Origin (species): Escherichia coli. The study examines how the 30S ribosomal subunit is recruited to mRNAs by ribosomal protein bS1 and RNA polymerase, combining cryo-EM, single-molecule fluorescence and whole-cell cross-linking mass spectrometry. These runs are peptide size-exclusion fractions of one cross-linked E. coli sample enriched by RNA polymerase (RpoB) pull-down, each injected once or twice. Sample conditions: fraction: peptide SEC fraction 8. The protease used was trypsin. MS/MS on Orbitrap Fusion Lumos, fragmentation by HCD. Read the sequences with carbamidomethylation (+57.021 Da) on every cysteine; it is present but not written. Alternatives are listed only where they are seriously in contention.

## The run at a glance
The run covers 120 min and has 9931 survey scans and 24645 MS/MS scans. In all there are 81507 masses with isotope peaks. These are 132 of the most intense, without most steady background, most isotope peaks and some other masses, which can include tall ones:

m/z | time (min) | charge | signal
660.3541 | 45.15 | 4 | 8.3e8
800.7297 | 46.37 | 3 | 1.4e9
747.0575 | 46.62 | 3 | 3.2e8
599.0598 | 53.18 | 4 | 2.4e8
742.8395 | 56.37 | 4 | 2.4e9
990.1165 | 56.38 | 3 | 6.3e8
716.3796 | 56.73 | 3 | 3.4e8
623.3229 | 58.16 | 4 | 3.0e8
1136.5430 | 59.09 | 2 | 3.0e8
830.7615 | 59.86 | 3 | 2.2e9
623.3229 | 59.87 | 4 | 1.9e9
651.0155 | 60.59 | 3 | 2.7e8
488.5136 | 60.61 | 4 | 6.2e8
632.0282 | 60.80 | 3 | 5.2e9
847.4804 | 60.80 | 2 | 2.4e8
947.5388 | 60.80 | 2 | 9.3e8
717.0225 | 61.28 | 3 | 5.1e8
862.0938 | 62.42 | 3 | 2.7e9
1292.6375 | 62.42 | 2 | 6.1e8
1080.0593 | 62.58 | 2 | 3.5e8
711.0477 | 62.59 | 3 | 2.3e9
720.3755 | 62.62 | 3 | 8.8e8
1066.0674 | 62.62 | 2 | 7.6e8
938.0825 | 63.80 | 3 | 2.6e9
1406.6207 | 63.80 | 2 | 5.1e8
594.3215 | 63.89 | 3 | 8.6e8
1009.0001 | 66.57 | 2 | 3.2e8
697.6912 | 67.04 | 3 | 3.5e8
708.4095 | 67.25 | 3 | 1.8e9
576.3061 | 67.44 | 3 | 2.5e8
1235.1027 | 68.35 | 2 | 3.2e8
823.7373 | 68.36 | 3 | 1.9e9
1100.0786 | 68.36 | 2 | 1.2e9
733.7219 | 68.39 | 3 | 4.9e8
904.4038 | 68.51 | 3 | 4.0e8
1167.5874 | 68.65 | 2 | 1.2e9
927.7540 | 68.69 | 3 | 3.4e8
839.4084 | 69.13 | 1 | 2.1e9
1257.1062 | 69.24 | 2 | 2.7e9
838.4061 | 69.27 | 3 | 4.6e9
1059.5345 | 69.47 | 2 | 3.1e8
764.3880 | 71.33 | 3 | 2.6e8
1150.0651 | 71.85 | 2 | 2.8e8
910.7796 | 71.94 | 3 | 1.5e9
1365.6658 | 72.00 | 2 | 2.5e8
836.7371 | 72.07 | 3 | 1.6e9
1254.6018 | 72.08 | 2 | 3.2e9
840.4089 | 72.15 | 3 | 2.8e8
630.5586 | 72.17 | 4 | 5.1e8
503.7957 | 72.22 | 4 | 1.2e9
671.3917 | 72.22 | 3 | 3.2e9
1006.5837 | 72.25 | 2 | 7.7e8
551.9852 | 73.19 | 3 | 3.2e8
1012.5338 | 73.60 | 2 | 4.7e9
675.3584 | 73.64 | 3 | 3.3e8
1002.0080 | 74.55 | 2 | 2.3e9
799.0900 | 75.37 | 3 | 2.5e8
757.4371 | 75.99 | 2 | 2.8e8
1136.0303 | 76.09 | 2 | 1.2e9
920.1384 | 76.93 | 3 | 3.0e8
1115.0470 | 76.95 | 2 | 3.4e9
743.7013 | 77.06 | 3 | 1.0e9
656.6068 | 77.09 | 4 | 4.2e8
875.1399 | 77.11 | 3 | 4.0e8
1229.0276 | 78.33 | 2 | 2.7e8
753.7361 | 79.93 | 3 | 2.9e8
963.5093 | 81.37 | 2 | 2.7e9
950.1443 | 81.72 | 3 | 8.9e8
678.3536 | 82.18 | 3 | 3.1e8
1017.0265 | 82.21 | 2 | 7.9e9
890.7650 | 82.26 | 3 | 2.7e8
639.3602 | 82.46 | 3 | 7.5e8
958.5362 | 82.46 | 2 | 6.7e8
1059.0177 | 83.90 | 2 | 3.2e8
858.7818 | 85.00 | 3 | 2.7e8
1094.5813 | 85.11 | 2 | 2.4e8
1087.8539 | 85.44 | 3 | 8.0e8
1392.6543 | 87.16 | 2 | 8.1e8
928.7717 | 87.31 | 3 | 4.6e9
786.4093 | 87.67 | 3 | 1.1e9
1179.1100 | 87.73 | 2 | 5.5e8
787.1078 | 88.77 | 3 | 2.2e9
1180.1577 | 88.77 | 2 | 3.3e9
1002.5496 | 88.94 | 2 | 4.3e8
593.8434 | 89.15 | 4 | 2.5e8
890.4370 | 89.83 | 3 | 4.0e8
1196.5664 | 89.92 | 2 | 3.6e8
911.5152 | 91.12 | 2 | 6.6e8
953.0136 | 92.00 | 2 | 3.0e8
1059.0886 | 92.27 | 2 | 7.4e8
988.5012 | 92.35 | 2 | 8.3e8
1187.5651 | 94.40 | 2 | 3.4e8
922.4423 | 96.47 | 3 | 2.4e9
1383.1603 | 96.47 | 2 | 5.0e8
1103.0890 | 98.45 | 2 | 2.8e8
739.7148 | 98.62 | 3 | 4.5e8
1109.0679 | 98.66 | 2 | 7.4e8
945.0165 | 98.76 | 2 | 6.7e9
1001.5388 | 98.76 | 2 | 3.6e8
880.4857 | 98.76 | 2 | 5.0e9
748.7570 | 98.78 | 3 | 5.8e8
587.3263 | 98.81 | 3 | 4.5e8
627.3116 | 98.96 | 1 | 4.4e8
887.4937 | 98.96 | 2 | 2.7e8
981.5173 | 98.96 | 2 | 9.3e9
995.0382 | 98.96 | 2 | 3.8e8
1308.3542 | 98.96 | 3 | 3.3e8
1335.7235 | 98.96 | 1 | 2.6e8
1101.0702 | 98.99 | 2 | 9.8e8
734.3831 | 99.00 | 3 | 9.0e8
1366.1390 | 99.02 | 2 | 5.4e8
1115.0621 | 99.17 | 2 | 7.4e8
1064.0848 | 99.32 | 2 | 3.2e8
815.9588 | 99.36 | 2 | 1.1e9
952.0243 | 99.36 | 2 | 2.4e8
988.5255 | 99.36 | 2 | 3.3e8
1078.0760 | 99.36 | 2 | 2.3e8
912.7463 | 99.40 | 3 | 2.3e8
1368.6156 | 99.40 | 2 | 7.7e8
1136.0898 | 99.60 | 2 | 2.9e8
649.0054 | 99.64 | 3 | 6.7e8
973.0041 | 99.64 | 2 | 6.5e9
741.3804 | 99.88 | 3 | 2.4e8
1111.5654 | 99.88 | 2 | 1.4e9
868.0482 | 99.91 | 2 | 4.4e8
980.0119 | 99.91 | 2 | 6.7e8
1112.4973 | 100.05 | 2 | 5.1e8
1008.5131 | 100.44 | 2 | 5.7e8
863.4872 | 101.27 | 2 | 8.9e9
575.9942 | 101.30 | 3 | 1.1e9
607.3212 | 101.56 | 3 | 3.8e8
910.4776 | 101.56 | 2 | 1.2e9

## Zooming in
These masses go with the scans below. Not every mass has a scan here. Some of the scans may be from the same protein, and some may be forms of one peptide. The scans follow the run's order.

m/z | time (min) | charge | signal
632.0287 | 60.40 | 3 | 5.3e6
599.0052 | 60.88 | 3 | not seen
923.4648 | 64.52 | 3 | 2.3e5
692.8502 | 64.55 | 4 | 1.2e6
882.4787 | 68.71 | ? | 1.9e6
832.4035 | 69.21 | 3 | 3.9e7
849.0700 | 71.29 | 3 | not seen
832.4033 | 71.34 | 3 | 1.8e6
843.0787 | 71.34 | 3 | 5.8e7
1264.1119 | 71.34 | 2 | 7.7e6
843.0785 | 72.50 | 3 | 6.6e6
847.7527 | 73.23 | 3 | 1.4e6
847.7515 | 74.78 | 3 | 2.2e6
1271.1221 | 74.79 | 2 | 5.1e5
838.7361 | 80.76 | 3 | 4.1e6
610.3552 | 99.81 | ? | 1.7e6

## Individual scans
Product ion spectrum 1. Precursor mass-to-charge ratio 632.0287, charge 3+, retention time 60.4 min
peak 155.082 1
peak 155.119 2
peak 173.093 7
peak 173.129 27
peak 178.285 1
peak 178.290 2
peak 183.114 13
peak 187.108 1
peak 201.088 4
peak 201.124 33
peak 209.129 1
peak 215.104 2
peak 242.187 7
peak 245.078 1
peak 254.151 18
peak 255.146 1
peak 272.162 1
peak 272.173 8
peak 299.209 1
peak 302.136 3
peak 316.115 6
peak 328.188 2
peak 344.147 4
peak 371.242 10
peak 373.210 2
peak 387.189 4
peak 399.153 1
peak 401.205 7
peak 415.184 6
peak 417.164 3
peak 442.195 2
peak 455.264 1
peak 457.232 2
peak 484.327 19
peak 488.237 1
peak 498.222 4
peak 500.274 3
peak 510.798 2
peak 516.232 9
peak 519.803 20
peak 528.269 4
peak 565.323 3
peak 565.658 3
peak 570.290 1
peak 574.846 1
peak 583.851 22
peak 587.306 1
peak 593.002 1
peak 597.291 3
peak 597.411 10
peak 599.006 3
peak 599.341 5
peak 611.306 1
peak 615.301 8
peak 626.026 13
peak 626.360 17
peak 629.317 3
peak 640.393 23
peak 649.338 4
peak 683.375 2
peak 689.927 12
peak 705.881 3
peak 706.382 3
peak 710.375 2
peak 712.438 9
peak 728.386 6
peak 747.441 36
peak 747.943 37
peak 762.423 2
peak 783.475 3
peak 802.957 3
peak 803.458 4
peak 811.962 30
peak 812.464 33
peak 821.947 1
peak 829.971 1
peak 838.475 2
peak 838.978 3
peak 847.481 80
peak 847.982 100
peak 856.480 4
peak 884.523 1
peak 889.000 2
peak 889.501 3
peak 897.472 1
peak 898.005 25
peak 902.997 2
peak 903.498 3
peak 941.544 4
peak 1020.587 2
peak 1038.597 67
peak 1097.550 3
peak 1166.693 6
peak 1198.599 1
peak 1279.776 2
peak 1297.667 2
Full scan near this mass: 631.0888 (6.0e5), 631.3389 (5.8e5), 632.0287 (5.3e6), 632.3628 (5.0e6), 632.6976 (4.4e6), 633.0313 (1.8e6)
Best candidate: VTAEDVLKPGTADILVPR
Est. probability: 0.99
Peak identities:
155.082 int. PG
173.093 int. TA
173.129 a2
183.114 b2-H2O
187.108 int. DV-CO
201.088 int. AE
201.124 b2
215.104 int. DV
242.187 int. LK
245.078 int. ED
254.151 b3-H2O
255.146 y2-NH3
272.162 b3
272.173 y2
299.209 y5(2+)
302.136 int. TAE
316.115 int. AED
328.188 int. DVL
344.147 int. EDV
371.242 y3
373.210 a4
401.205 b4
415.184 int. AEDV
417.164 int. TAED
442.195 int. PGTAD
457.232 int. EDVL
484.327 y4
488.237 a5
498.222 b5-H2O
510.798 y10-H2O(2+)
516.232 b5
519.803 y10(2+)
565.323 y16(3+)
565.658 y16(3+) iso1
574.846 y11-H2O(2+)
583.851 y11(2+)
587.306 a6
597.291 b6-H2O
597.411 y5
599.006 y17(3+)
599.341 y17(3+) iso1
615.301 b6
626.026 precursor-H2O(3+)
626.360 precursor-H2O(3+) iso1
640.393 y12(2+)
649.338 b13(2+)
689.927 y13(2+)
705.881 b14(2+)
706.382 b14(2+) iso1
710.375 b7-H2O
712.438 y6
728.386 b7
747.441 y14(2+)
747.943 y14(2+) iso1
762.423 b15(2+)
783.475 y7
802.957 b16-H2O(2+)
803.458 b16-H2O(2+) iso1
811.962 b16(2+)
812.464 b16(2+) iso1
838.475 b8-H2O
847.481 y16(2+)
847.982 y16(2+) iso1
856.480 b8
884.523 y8
889.000 y17-H2O(2+)
889.501 y17-NH3(2+)
898.005 y17(2+)
941.544 y9
1020.587 y10-H2O
1038.597 y10
1166.693 y11
1279.776 y12
1297.667 b13

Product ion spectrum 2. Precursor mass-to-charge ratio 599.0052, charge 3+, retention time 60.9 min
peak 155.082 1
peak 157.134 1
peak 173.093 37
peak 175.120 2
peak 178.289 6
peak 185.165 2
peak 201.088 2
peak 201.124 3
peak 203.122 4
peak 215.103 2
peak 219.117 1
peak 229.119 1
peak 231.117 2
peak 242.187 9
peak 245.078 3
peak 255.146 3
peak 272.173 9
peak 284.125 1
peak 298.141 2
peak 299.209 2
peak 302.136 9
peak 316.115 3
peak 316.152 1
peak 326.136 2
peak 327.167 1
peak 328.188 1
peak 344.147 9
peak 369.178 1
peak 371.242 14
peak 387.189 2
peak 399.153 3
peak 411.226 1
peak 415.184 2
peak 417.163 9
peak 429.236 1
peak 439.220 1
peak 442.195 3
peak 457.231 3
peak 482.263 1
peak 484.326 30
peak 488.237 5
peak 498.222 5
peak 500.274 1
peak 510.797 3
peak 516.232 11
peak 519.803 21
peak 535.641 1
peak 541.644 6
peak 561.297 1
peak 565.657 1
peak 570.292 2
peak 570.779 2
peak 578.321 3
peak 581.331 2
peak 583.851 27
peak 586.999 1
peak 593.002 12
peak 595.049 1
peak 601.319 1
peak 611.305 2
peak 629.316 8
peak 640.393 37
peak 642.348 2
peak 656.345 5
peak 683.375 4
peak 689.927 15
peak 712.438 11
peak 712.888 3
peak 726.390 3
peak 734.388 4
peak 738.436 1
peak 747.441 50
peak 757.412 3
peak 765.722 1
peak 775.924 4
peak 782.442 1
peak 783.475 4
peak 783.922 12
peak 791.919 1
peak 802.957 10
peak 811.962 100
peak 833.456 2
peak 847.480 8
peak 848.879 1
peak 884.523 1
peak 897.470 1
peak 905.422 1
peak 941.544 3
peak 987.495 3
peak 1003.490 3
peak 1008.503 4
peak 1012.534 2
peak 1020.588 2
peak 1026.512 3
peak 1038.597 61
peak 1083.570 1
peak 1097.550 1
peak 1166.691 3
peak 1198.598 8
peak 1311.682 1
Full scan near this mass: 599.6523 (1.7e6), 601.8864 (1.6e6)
Compared with scan 1, this peptide measures about 99.07 Da lighter. The peaks in common include scan 1's y10, y10(2+), y11, y11(2+), y12(2+), y13(2+), y14(2+) and y16(2+). Shifted by that mass: that scan's b3 to 173.093 (b2 here), b4 to 302.136 (b3 here), b5 to 417.163 (b4 here), b6 to 516.232 (b5 here), b7 to 629.316 (b6 here).
Best candidate: TAEDVLKPGTADILVPR
Est. probability: 0.99
Peak identities:
155.082 b2-H2O
173.093 b2
175.120 y1
201.088 int. AE
201.124 int. DI-CO
215.103 int. DV
229.119 int. DI
242.187 int. LK
245.078 int. ED
255.146 y2-NH3
272.173 y2
284.125 b3-H2O
299.209 y5(2+)
302.136 b3
316.115 int. AED
326.136 int. EDV-H2O
327.167 int. PGTA
328.188 int. DVL
344.147 int. EDV
371.242 y3
399.153 b4-H2O
415.184 int. AEDV
417.163 b4
442.195 int. PGTAD
457.231 int. EDVL
484.326 y4
488.237 a5
498.222 b5-H2O
510.797 y10-H2O(2+)
516.232 b5
519.803 y10(2+)
541.644 y15(3+)
583.851 y11(2+)
593.002 precursor-H2O(3+)
601.319 a6
611.305 b6-H2O
629.316 b6
640.393 y12(2+)
656.345 b13(2+)
689.927 y13(2+)
712.438 y6
712.888 b14(2+)
738.436 y14-H2O(2+)
747.441 y14(2+)
757.412 b7
783.475 y7
802.957 y15-H2O(2+)
811.962 y15(2+)
847.480 y16(2+)
884.523 y8
941.544 y9
1012.534 b10
1020.588 y10-H2O
1038.597 y10
1083.570 b11
1166.691 y11
1198.598 b12
1311.682 b13

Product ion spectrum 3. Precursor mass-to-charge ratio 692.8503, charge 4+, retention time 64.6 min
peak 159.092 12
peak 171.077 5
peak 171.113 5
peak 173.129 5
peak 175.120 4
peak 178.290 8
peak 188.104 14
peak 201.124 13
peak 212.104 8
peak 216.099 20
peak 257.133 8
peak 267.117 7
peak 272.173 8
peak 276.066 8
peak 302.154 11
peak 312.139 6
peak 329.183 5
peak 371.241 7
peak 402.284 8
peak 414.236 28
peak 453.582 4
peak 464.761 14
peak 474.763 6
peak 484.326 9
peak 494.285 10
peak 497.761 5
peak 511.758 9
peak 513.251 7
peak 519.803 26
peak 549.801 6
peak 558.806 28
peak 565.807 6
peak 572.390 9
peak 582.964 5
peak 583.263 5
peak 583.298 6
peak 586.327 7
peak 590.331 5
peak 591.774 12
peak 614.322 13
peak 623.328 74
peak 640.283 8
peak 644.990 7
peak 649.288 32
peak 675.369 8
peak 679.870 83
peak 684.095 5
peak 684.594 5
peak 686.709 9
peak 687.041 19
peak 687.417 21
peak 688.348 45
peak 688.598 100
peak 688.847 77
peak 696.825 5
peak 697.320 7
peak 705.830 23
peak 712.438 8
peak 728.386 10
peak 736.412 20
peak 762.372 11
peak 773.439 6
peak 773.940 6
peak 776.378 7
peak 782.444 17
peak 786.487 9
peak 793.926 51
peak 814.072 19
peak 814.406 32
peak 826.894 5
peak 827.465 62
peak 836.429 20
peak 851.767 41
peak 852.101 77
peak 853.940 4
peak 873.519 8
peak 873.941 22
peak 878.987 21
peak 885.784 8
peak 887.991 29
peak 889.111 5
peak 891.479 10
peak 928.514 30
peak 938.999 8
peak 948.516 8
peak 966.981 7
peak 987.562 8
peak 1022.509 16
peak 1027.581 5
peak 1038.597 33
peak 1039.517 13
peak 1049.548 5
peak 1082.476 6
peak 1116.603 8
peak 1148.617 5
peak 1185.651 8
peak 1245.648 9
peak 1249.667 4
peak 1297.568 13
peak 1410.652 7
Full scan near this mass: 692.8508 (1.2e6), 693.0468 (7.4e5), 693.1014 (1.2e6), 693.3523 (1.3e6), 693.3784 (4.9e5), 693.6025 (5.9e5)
Best candidate: NTLLHEQWCDLLEENSVDAVKVR
Est. probability: 0.99
Peak identities:
159.092 W immonium
171.113 int. AV
175.120 y1
188.104 a2
216.099 b2
276.066 int. CD
329.183 b3
402.284 y3
414.236 int. DAVK
453.582 y12(3+)
484.326 y4-NH3
494.285 y9(2+)
511.758 b8(2+)
549.801 y10-H2O(2+)
558.806 y10(2+)
572.390 y5
582.964 y15(3+)
583.263 b9-NH3(2+)
583.298 y15(3+) iso1
591.774 b9(2+)
614.322 y11-H2O(2+)
623.328 y11(2+)
640.283 b10-H2O(2+)
644.990 y16(3+)
649.288 b10(2+)
679.870 y12(2+)
687.417 y6
688.348 precursor-H2O(4+)
688.598 precursor-NH3(4+)
688.847 precursor-NH3(4+) iso1
696.825 b11-H2O(2+)
697.320 b11-NH3(2+)
705.830 b11(2+)
736.412 y13(2+)
762.372 b12(2+)
776.378 y19(3+)
786.487 y7
793.926 y14(2+)
814.072 y20(3+)
814.406 y20(3+) iso1
826.894 b13(2+)
836.429 b7
851.767 y21(3+)
852.101 y21(3+) iso1
873.519 y8
873.941 y15(2+)
966.981 y16(2+)
987.562 y9
1022.509 b8
1116.603 y10
1245.648 y11
1297.568 b10
1410.652 b11

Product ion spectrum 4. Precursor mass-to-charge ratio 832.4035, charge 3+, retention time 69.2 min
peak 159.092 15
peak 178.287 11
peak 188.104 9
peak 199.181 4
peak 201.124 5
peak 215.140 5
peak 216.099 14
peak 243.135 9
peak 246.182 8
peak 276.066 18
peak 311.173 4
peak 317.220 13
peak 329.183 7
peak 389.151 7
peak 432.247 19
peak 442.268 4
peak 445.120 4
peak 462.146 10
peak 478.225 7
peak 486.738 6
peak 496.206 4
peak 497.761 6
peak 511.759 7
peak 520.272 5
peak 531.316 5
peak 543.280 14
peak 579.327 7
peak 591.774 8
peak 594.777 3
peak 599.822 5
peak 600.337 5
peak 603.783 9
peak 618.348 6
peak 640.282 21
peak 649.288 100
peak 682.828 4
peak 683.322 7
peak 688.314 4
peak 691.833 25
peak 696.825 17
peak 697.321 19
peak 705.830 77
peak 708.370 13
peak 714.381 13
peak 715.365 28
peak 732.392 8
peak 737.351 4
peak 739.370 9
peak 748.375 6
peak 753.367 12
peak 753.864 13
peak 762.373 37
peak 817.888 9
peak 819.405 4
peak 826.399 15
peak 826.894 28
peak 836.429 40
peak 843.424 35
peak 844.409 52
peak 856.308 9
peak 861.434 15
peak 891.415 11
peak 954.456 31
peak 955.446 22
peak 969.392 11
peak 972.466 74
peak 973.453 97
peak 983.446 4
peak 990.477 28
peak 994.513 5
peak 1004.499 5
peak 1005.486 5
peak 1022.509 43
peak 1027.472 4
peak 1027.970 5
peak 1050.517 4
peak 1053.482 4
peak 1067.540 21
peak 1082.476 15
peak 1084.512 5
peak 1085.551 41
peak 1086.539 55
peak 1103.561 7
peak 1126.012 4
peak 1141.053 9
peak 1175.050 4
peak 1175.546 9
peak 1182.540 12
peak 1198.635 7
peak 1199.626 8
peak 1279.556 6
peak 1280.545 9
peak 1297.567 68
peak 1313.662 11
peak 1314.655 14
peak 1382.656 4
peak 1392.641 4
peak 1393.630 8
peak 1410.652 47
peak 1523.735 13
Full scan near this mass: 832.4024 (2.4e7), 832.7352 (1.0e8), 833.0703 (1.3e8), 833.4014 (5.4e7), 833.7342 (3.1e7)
Against scan 3, the neutral mass is about 273.18 Da lighter. Recurring here: scan 3's b8, b8(2+), b9(2+), b10, b10(2+), b11, b11(2+) and b12(2+). Shifted by that mass, divided by the ion's charge: that scan's y11 to 972.466 (y9 here), y11(2+) to 486.738 (y9(2+) here), y12(2+) to 543.280 (y10(2+) here), y13(2+) to 599.822 (y11(2+) here), y15(2+) to 737.351 (y13(2+) here).
Best candidate: NTLLHEQWCDLLE(-h2o)ENSVDAVK
Est. probability: 0.80
Competing matches: NTLLHEQWCDLLEE(-h2o)NSVDAVK (confidence 0.10)
Peak identities, taking the likeliest candidate:
159.092 W immonium
188.104 a2
215.140 int. TL
216.099 b2
246.182 y2
276.066 int. CD
311.173 b3-H2O
317.220 y3
329.183 b3
389.151 int. CDL
432.247 y4
442.268 b4
462.146 int. WCD
478.225 y9-NH3(2+)
486.738 y9(2+)
511.759 b8(2+)
531.316 y5
543.280 y10(2+)
579.327 b5
591.774 b9(2+)
599.822 y11(2+)
600.337 y6-H2O
618.348 y6
640.282 b10-H2O(2+)
649.288 b10(2+)
696.825 b11-H2O(2+)
697.321 b11-NH3(2+)
705.830 b11(2+)
708.370 b6
714.381 y7-H2O
715.365 y7-NH3
732.392 y7
737.351 y13(2+)
753.367 b12-H2O(2+)
753.864 b12-NH3(2+)
762.373 b12(2+)
817.888 b13(2+)
819.405 b7-NH3
826.399 precursor-H2O(3+)
836.429 b7
843.424 y8-H2O
844.409 y8-NH3
861.434 y8
954.456 y9-H2O
955.446 y9-NH3
972.466 y9
994.513 a8
1004.499 b8-H2O
1005.486 b8-NH3
1022.509 b8
1027.472 y17(2+)
1027.970 y17(2+) iso1
1067.540 y10-H2O
1085.551 y10
1175.050 b20(2+)
1175.546 b20(2+) iso1
1182.540 b9
1198.635 y11
1279.556 b10-H2O
1280.545 b10-NH3
1297.567 b10
1313.662 y12
1314.655 y12 iso1
1382.656 a11
1392.641 b11-H2O
1393.630 b11-NH3
1410.652 b11
1523.735 b12

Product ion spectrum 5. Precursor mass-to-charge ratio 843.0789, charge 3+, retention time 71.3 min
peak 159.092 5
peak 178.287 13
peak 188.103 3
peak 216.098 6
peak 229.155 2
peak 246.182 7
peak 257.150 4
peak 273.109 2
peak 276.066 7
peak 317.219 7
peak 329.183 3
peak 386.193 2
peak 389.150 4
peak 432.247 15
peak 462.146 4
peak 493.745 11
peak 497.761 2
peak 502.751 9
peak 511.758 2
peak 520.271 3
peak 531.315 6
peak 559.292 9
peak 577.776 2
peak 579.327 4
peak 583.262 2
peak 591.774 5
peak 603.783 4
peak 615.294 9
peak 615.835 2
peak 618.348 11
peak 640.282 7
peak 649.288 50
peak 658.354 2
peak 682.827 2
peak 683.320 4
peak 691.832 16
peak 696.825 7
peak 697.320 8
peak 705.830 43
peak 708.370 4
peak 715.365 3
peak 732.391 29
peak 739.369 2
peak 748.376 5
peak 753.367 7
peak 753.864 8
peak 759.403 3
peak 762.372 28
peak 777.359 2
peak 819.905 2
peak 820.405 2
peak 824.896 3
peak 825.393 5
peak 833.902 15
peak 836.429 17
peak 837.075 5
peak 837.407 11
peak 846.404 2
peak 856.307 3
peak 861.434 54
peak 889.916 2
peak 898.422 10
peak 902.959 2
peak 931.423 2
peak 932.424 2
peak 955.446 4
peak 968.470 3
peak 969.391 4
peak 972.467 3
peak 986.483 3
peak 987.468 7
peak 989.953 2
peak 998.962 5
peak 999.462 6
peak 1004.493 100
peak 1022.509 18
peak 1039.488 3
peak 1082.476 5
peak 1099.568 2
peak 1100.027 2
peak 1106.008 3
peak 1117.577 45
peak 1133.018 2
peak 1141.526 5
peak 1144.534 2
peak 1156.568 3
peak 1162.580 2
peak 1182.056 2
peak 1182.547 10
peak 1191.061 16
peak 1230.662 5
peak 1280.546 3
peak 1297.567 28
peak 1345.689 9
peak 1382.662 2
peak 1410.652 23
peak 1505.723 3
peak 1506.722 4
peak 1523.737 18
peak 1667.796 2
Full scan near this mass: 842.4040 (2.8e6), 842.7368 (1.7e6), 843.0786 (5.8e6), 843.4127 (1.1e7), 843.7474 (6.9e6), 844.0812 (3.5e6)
Compared with scan 3, the neutral mass is about 241.16 Da lighter. The peaks in common include scan 3's b8, b8(2+), b9(2+), b10, b10(2+), b11, b11(2+) and b12(2+). Shifted by that mass, divided by the ion's charge: that scan's y11 to 1004.493 (y9 here), y11(2+) to 502.751 (y9(2+) here), y12(2+) to 559.292 (y10(2+) here), y13(2+) to 615.835 (y11(2+) here), y15(2+) to 753.367 (y13(2+) here).
Best candidate: NTLLHEQWCDLLE(me)ENSVDAVK
Est. probability: 0.90
Peak identities:
159.092 W immonium
188.103 a2
216.098 b2
229.155 y2-NH3
246.182 y2
257.150 int. LE(me)
273.109 int. E(me)E
276.066 int. CD
317.219 y3
329.183 b3
386.193 int. LE(me)E
389.150 int. CDL
432.247 y4
462.146 int. WCD
493.745 y9-H2O(2+)
502.751 y9(2+)
511.758 b8(2+)
531.315 y5
559.292 y10(2+)
579.327 b5
583.262 b9-NH3(2+)
591.774 b9(2+)
615.835 y11(2+)
618.348 y6
640.282 b10-H2O(2+)
649.288 b10(2+)
696.825 b11-H2O(2+)
697.320 b11-NH3(2+)
705.830 b11(2+)
708.370 b6
715.365 y7-NH3
732.391 y7
753.367 y13(2+)
753.864 b12-NH3(2+)
762.372 b12(2+)
824.896 b13-H2O(2+)
825.393 b13-NH3(2+)
833.902 b13(2+)
836.429 b7
837.075 precursor-H2O(3+)
837.407 precursor-NH3(3+)
846.404 y14(2+)
861.434 y8
889.916 b14-NH3(2+)
898.422 b14(2+)
955.446 b15(2+)
986.483 y9-H2O
987.468 y9-NH3
989.953 b16-H2O(2+)
998.962 b16(2+)
999.462 b16(2+) iso1
1004.493 y9
1022.509 b8
1039.488 b17-H2O(2+)
1099.568 y10-H2O
1100.027 y18(2+)
1106.008 b18(2+)
1117.577 y10
1133.018 b19-NH3(2+)
1141.526 b19(2+)
1156.568 y19(2+)
1182.056 b20-H2O(2+)
1182.547 b9
1191.061 b20(2+)
1230.662 y11
1280.546 b10-NH3
1297.567 b10
1345.689 y12
1382.662 a11
1410.652 b11
1505.723 y13
1506.722 b12-NH3
1523.737 b12

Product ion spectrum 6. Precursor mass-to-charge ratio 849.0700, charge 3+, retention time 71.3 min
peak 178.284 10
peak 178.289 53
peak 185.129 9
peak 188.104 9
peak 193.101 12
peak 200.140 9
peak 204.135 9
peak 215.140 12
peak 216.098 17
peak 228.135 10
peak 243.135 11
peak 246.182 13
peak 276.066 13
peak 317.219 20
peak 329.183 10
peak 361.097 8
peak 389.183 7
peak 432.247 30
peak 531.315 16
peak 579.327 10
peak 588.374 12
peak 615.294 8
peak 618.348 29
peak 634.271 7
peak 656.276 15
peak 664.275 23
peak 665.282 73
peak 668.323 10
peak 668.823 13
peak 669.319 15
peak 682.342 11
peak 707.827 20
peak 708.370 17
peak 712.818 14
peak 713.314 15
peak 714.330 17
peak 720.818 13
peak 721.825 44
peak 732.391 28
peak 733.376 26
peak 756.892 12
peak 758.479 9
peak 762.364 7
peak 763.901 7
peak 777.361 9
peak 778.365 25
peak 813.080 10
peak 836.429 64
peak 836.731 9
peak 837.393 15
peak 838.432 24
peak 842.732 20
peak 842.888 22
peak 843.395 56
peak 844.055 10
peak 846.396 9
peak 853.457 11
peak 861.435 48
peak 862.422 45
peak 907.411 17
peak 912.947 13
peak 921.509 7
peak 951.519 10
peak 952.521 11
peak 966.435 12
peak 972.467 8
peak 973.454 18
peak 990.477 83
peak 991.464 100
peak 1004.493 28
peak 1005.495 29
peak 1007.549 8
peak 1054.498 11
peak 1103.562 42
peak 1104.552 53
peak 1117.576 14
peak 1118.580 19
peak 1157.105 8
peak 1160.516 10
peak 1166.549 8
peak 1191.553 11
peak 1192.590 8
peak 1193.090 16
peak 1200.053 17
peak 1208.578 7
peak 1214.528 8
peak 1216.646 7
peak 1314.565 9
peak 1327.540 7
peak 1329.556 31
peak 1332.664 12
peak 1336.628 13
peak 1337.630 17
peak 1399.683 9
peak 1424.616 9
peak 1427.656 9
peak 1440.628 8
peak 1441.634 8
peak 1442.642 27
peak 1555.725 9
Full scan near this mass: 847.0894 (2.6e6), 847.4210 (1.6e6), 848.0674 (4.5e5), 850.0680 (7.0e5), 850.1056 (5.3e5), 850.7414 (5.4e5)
Against scan 5, this peptide measures about 17.97 Da heavier. Recurring here: that scan's b7, y2, y3, y4, y5, y6, y7 and y8. Moved by the same mass, divided by the ion's charge: that scan's b13(2+) to 842.888, b14(2+) to 907.411, b20(2+) to 1200.053.
Best candidate: NTLLHEQW(diox)CDLLEENSVDAVK
Est. probability: 0.90
Peak identities:
188.104 a2
215.140 int. TL
216.098 b2
243.135 int. LE
246.182 y2
276.066 int. CD
317.219 y3
329.183 b3
432.247 y4
531.315 y5
579.327 b5
618.348 y6
656.276 b10-H2O(2+)
665.282 b10(2+)
708.370 b6
712.818 b11-H2O(2+)
713.314 b11-NH3(2+)
721.825 b11(2+)
732.391 y7
778.365 b12(2+)
836.429 b7
842.888 b13(2+)
843.395 precursor-NH3(3+)
861.435 y8
907.411 b14(2+)
972.467 y9-H2O
973.454 y9-NH3
990.477 y9
1054.498 b8
1103.562 y10
1200.053 b20(2+)
1214.528 b9
1216.646 y11
1329.556 b10
1442.642 b11
1555.725 b12

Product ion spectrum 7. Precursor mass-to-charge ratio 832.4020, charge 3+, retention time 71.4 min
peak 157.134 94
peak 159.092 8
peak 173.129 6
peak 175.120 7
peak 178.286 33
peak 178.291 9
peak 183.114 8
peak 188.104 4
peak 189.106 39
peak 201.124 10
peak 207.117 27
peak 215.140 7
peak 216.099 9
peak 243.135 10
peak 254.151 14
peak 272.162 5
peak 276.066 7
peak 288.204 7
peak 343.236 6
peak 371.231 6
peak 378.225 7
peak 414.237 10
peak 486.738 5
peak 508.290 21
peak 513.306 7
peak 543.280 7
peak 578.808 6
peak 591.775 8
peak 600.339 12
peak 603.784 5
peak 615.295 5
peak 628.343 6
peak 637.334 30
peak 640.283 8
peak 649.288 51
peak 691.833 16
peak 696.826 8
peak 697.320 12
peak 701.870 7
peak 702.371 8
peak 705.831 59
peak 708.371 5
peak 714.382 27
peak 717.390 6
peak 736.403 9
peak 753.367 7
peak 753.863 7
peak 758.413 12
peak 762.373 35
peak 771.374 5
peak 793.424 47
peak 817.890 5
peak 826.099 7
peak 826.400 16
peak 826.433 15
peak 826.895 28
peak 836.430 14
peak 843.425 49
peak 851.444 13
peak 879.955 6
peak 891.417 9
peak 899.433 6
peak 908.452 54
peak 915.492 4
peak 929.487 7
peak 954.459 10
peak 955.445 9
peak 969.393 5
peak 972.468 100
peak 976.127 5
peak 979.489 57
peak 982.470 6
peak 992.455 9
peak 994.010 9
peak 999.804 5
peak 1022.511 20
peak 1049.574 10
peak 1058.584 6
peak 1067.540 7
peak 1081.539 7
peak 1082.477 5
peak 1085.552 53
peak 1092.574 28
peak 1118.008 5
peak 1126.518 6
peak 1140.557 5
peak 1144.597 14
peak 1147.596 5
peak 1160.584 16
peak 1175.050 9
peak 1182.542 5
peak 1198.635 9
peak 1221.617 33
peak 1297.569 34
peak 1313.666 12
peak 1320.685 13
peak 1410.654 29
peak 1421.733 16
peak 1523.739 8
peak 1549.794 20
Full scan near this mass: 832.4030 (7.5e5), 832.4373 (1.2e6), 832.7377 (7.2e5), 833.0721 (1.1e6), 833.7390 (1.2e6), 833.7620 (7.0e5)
Compared with scan 5, the neutral mass is about 32.03 Da lighter. Recurring here: scan 5's b9, b9(2+), b10, b10(2+), b11, b11(2+), b12 and b12(2+). Moved by the same mass, divided by the ion's charge: that scan's b20(2+) to 1175.050, y9 to 972.468, y9(2+) to 486.738, y10 to 1085.552, y10(2+) to 543.280.
Best candidate: NTLLHEQWCDLLEENSVD(-h2o)AVK
Est. probability: 0.85
Competing matches: other (confidence 0.15)
Peak identities:
159.092 W immonium
188.104 a2
215.140 int. TL
216.099 b2
243.135 int. LE
276.066 int. CD
414.237 y4
486.738 y9(2+)
513.306 y5
543.280 y10(2+)
591.775 b9(2+)
600.339 y6
640.283 b10-H2O(2+)
649.288 b10(2+)
696.826 b11-H2O(2+)
697.320 b11-NH3(2+)
705.831 b11(2+)
708.371 b6
714.382 y7
753.367 b12-H2O(2+)
753.863 b12-NH3(2+)
762.373 b12(2+)
817.890 b13-H2O(2+)
826.400 precursor-H2O(3+)
826.895 b13(2+)
836.430 b7
843.425 y8
891.417 b14(2+)
954.459 y9-H2O
955.445 y9-NH3
972.468 y9
1022.511 b8
1067.540 y10-H2O
1085.552 y10
1140.557 y19(2+)
1175.050 b20(2+)
1182.542 b9
1198.635 y11
1297.569 b10
1313.666 y12
1410.654 b11
1523.739 b12

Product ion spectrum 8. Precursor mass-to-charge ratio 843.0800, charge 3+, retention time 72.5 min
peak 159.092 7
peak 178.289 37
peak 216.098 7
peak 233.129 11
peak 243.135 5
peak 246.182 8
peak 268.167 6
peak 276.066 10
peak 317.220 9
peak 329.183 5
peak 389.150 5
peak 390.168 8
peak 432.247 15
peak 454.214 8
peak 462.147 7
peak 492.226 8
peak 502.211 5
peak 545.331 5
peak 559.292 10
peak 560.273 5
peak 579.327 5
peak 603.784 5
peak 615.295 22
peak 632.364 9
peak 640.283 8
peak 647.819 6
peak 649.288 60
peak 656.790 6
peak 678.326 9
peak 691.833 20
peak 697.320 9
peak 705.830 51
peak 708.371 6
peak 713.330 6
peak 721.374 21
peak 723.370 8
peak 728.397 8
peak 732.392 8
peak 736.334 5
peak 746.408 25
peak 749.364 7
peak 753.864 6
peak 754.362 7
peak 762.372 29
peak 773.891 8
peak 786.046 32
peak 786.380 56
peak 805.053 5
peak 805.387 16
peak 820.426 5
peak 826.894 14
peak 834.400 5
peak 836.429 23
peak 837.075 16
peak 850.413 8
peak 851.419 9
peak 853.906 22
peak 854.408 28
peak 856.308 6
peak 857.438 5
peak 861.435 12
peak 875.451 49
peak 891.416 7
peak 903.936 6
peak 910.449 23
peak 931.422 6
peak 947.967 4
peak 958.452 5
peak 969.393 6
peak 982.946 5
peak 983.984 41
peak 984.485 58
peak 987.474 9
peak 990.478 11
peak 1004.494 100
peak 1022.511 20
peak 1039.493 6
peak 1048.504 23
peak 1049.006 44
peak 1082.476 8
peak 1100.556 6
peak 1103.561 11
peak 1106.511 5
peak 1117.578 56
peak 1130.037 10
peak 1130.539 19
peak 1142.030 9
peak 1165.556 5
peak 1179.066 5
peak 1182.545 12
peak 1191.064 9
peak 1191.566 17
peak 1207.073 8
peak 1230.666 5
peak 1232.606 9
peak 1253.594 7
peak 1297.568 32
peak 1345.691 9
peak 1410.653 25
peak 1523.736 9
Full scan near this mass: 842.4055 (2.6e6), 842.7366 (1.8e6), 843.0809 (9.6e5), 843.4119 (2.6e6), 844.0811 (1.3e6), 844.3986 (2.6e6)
Best candidate: not identified

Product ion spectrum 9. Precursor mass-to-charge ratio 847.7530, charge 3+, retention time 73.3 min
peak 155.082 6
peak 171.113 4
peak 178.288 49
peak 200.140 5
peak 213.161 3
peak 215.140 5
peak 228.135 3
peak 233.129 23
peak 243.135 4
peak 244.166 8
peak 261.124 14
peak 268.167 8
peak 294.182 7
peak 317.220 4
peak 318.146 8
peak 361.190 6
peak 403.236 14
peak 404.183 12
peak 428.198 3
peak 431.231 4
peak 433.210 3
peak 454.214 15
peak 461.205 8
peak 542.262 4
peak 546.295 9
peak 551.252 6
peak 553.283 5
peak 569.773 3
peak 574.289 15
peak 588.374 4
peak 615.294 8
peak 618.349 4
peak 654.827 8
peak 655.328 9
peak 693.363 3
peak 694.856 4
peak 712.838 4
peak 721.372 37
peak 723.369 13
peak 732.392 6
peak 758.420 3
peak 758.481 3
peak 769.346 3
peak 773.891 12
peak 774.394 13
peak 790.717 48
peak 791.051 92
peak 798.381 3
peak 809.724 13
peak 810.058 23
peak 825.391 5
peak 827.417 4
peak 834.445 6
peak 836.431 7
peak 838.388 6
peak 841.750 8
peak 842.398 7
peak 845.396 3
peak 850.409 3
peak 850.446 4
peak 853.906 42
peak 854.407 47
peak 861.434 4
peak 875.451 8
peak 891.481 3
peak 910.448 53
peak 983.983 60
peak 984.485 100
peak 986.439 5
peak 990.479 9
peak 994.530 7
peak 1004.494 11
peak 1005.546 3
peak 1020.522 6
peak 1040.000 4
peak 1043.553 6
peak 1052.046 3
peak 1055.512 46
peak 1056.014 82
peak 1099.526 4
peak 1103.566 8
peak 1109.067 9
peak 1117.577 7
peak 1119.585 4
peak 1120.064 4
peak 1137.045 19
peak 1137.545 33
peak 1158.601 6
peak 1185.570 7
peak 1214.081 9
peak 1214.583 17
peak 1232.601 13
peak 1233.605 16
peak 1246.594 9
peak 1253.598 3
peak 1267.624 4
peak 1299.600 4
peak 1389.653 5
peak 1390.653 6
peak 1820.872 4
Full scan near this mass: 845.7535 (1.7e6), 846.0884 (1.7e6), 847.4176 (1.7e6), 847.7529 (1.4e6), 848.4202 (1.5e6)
Best candidate: NTLLHE(me)QWCDLLEE(me)NSVDAVK
Est. probability: 0.10
Competing matches: NTLLHE(me)QWCDLLE(me)ENSVDAVK (confidence 0.10); NTLLHEQWCD(me)LLEE(me)NSVDAVK (confidence 0.05); NTLLHEQWCD(me)LLE(me)ENSVDAVK (confidence 0.05); other (confidence 0.70)
Peak identities, taking the likeliest candidate:
317.220 y3
618.349 y6
712.838 b11(2+)
732.392 y7
825.391 b13-NH3(2+)
841.750 precursor-H2O(3+)
850.446 b7
875.451 y8
1004.494 y9
1055.512 b17(2+)
1056.014 b17(2+) iso1
1117.577 y10

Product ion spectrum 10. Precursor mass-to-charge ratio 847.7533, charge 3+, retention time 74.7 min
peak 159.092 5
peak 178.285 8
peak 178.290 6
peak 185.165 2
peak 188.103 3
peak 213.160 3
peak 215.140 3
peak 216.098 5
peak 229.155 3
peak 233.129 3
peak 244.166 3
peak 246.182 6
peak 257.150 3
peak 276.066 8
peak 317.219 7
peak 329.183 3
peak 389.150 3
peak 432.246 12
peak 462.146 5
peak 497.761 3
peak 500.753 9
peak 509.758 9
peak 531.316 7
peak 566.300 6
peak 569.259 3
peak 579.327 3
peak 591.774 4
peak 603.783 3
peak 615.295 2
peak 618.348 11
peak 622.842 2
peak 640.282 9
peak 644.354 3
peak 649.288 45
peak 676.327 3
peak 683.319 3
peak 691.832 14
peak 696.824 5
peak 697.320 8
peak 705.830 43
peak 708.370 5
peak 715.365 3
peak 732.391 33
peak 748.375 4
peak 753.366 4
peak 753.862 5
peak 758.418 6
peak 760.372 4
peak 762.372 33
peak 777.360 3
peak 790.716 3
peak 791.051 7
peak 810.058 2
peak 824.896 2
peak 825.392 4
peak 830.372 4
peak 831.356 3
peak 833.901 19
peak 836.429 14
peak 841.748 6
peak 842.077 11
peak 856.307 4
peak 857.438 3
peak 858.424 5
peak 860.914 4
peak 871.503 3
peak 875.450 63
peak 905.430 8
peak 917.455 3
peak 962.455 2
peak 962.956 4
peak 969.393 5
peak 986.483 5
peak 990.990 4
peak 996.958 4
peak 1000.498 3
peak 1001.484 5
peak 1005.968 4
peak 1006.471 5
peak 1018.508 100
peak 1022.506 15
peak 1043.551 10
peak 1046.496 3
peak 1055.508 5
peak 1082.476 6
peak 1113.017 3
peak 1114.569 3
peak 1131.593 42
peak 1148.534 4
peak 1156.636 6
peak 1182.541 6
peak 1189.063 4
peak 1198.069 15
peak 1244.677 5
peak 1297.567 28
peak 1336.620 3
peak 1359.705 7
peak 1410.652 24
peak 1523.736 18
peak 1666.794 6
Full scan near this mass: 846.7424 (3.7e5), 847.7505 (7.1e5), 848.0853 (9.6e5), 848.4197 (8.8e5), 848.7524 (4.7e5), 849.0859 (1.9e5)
Against scan 5, this peptide measures about 14.02 Da heavier. Recurring here: that scan's b12(2+), b13(2+), y2, y3, y4, y5, y6 and y7. Shifted by that mass, divided by the ion's charge: that scan's b14(2+) to 905.430, b15(2+) to 962.455, b16(2+) to 1005.968, b18(2+) to 1113.017, b19(2+) to 1148.534.
Best candidate: NTLLHEQWCDLLE(me)E(me)NSVDAVK
Est. probability: 0.90
Peak identities:
159.092 W immonium
188.103 a2
215.140 int. TL
216.098 b2
229.155 y2-NH3
246.182 y2
257.150 int. LE(me)
276.066 int. CD
317.219 y3
329.183 b3
389.150 int. CDL
432.246 y4
462.146 int. WCD
500.753 y9-H2O(2+)
509.758 y9(2+)
531.316 y5
566.300 y10(2+)
579.327 b5
591.774 b9(2+)
618.348 y6
622.842 y11(2+)
640.282 b10-H2O(2+)
649.288 b10(2+)
696.824 b11-H2O(2+)
697.320 b11-NH3(2+)
705.830 b11(2+)
708.370 b6
715.365 y7-NH3
732.391 y7
753.366 b12-H2O(2+)
753.862 b12-NH3(2+)
760.372 y13(2+)
762.372 b12(2+)
824.896 b13-H2O(2+)
825.392 b13-NH3(2+)
833.901 b13(2+)
836.429 b7
841.748 precursor-H2O(3+)
842.077 precursor-NH3(3+)
857.438 y8-H2O
858.424 y8-NH3
875.450 y8
905.430 b14(2+)
962.455 b15(2+)
962.956 b15(2+) iso1
996.958 b16-H2O(2+)
1000.498 y9-H2O
1001.484 y9-NH3
1005.968 b16(2+)
1006.471 b16(2+) iso1
1018.508 y9
1022.506 b8
1046.496 b17-H2O(2+)
1055.508 b17(2+)
1113.017 b18(2+)
1114.569 y10-NH3
1131.593 y10
1148.534 b19(2+)
1182.541 b9
1189.063 b20-H2O(2+)
1198.069 b20(2+)
1244.677 y11
1297.567 b10
1359.705 y12
1410.652 b11
1523.736 b12
1666.794 b13

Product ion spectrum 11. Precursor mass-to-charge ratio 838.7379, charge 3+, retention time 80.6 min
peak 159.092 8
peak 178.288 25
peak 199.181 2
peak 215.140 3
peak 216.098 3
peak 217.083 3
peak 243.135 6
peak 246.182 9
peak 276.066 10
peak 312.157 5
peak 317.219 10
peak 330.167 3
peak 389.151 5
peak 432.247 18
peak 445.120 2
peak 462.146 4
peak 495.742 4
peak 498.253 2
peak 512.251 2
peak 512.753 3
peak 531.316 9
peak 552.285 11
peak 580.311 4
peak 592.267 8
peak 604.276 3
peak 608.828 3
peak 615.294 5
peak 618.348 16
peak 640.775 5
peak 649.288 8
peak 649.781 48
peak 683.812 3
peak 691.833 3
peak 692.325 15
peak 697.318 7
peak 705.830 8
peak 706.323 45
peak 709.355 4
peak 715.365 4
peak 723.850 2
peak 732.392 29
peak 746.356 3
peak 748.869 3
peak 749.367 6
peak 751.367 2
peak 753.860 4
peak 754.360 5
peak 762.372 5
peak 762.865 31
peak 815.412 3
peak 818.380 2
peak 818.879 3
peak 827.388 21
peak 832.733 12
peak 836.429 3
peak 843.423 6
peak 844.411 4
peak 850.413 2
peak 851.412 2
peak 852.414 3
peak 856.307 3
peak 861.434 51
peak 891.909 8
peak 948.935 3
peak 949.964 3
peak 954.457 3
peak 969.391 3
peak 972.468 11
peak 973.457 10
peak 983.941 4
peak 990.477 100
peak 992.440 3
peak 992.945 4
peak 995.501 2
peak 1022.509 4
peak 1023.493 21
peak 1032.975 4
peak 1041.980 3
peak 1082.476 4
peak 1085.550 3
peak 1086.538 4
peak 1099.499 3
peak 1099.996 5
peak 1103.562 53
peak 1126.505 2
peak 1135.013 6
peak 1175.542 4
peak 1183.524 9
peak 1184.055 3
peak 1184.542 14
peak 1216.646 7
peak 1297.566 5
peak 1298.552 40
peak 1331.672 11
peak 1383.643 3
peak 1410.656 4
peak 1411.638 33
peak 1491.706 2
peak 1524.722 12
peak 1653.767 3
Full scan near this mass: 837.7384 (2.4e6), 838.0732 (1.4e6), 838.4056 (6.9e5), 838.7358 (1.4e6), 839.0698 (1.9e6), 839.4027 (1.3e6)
Against scan 5, this peptide measures about 13.02 Da lighter. Recurring here: scan 5's y2, y3, y4, y5, y6, y7 and y8. Moved by the same mass, divided by the ion's charge: scan 5's b13(2+) to 827.388, b14(2+) to 891.909, b15(2+) to 948.935, b16(2+) to 992.440, b18(2+) to 1099.499.
Best candidate: N(deam)TLLHEQWCDLLEENSVDAVK
Est. probability: 0.98
Peak identities:
159.092 W immonium
215.140 int. TL
217.083 b2
243.135 int. LE
246.182 y2
276.066 int. CD
312.157 b3-H2O
317.219 y3
330.167 b3
389.151 int. CDL
432.247 y4
462.146 int. WCD
495.742 y9(2+)
512.251 b8(2+)
512.753 b8(2+) iso1
531.316 y5
552.285 y10(2+)
580.311 b5
592.267 b9(2+)
608.828 y11(2+)
618.348 y6
640.775 b10-H2O(2+)
649.781 b10(2+)
692.325 b6-NH3
697.318 b11-H2O(2+)
706.323 b11(2+)
709.355 b6
715.365 y7-NH3
732.392 y7
746.356 y13(2+)
753.860 b12-H2O(2+)
754.360 b12-H2O(2+) iso1
762.865 b12(2+)
818.380 b13-H2O(2+)
818.879 b13-NH3(2+)
827.388 b13(2+)
832.733 precursor-H2O(3+)
843.423 y8-H2O
844.411 y8-NH3
861.434 y8
891.909 b14(2+)
948.935 b15(2+)
972.468 y9-H2O
973.457 y9-NH3
983.941 b16-NH3(2+)
990.477 y9
992.440 b16(2+)
992.945 b16(2+) iso1
995.501 a8
1023.493 b8
1032.975 b17-H2O(2+)
1041.980 b17(2+)
1085.550 y10-H2O
1086.538 y10-NH3
1099.499 b18(2+)
1099.996 b18(2+) iso1
1103.562 y10
1126.505 b19-NH3(2+)
1135.013 b19(2+)
1175.542 b20-H2O(2+)
1183.524 b9
1184.542 b20(2+)
1216.646 y11
1298.552 b10
1331.672 y12
1383.643 a11
1411.638 b11
1491.706 y13
1524.722 b12
1653.767 b13

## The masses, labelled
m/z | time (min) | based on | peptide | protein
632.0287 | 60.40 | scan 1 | VTAEDVLKPGTADILVPR | rpoC
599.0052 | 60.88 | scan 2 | TAEDVLKPGTADILVPR | rpoC
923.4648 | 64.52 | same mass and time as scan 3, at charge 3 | NTLLHEQWCDLLEENSVDAVKVR | rpoC
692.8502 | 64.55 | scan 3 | NTLLHEQWCDLLEENSVDAVKVR | rpoC
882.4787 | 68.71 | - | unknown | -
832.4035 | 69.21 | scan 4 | NTLLHEQWCDLLE(-h2o)ENSVDAVK (site uncertain) | rpoC
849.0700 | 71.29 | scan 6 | NTLLHEQW(diox)CDLLEENSVDAVK | rpoC
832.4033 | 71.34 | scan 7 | NTLLHEQWCDLLEENSVD(-h2o)AVK | rpoC
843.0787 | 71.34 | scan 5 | NTLLHEQWCDLLE(me)ENSVDAVK | rpoC
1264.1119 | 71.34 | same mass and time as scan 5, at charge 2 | NTLLHEQWCDLLE(me)ENSVDAVK | rpoC
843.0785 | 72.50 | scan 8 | unknown | -
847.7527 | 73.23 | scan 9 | NTLLHE(me)QWCDLLEE(me)NSVDAVK (only a guess) | rpoC, if the peptide is right
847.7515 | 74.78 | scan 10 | NTLLHEQWCDLLE(me)E(me)NSVDAVK | rpoC
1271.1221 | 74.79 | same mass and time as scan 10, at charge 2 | NTLLHEQWCDLLE(me)E(me)NSVDAVK | rpoC
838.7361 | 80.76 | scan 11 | N(deam)TLLHEQWCDLLEENSVDAVK | rpoC
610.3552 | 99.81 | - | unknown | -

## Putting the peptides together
- Scans 1, 2, 3, 4, 5, 6, 7, 10 and 11: 4 peptides of DNA-directed RNA polymerase subunit beta' (rpoC, P0A8T8). These scans cover residues 843-883 of its 1407 residues. Scan 9 may belong here too.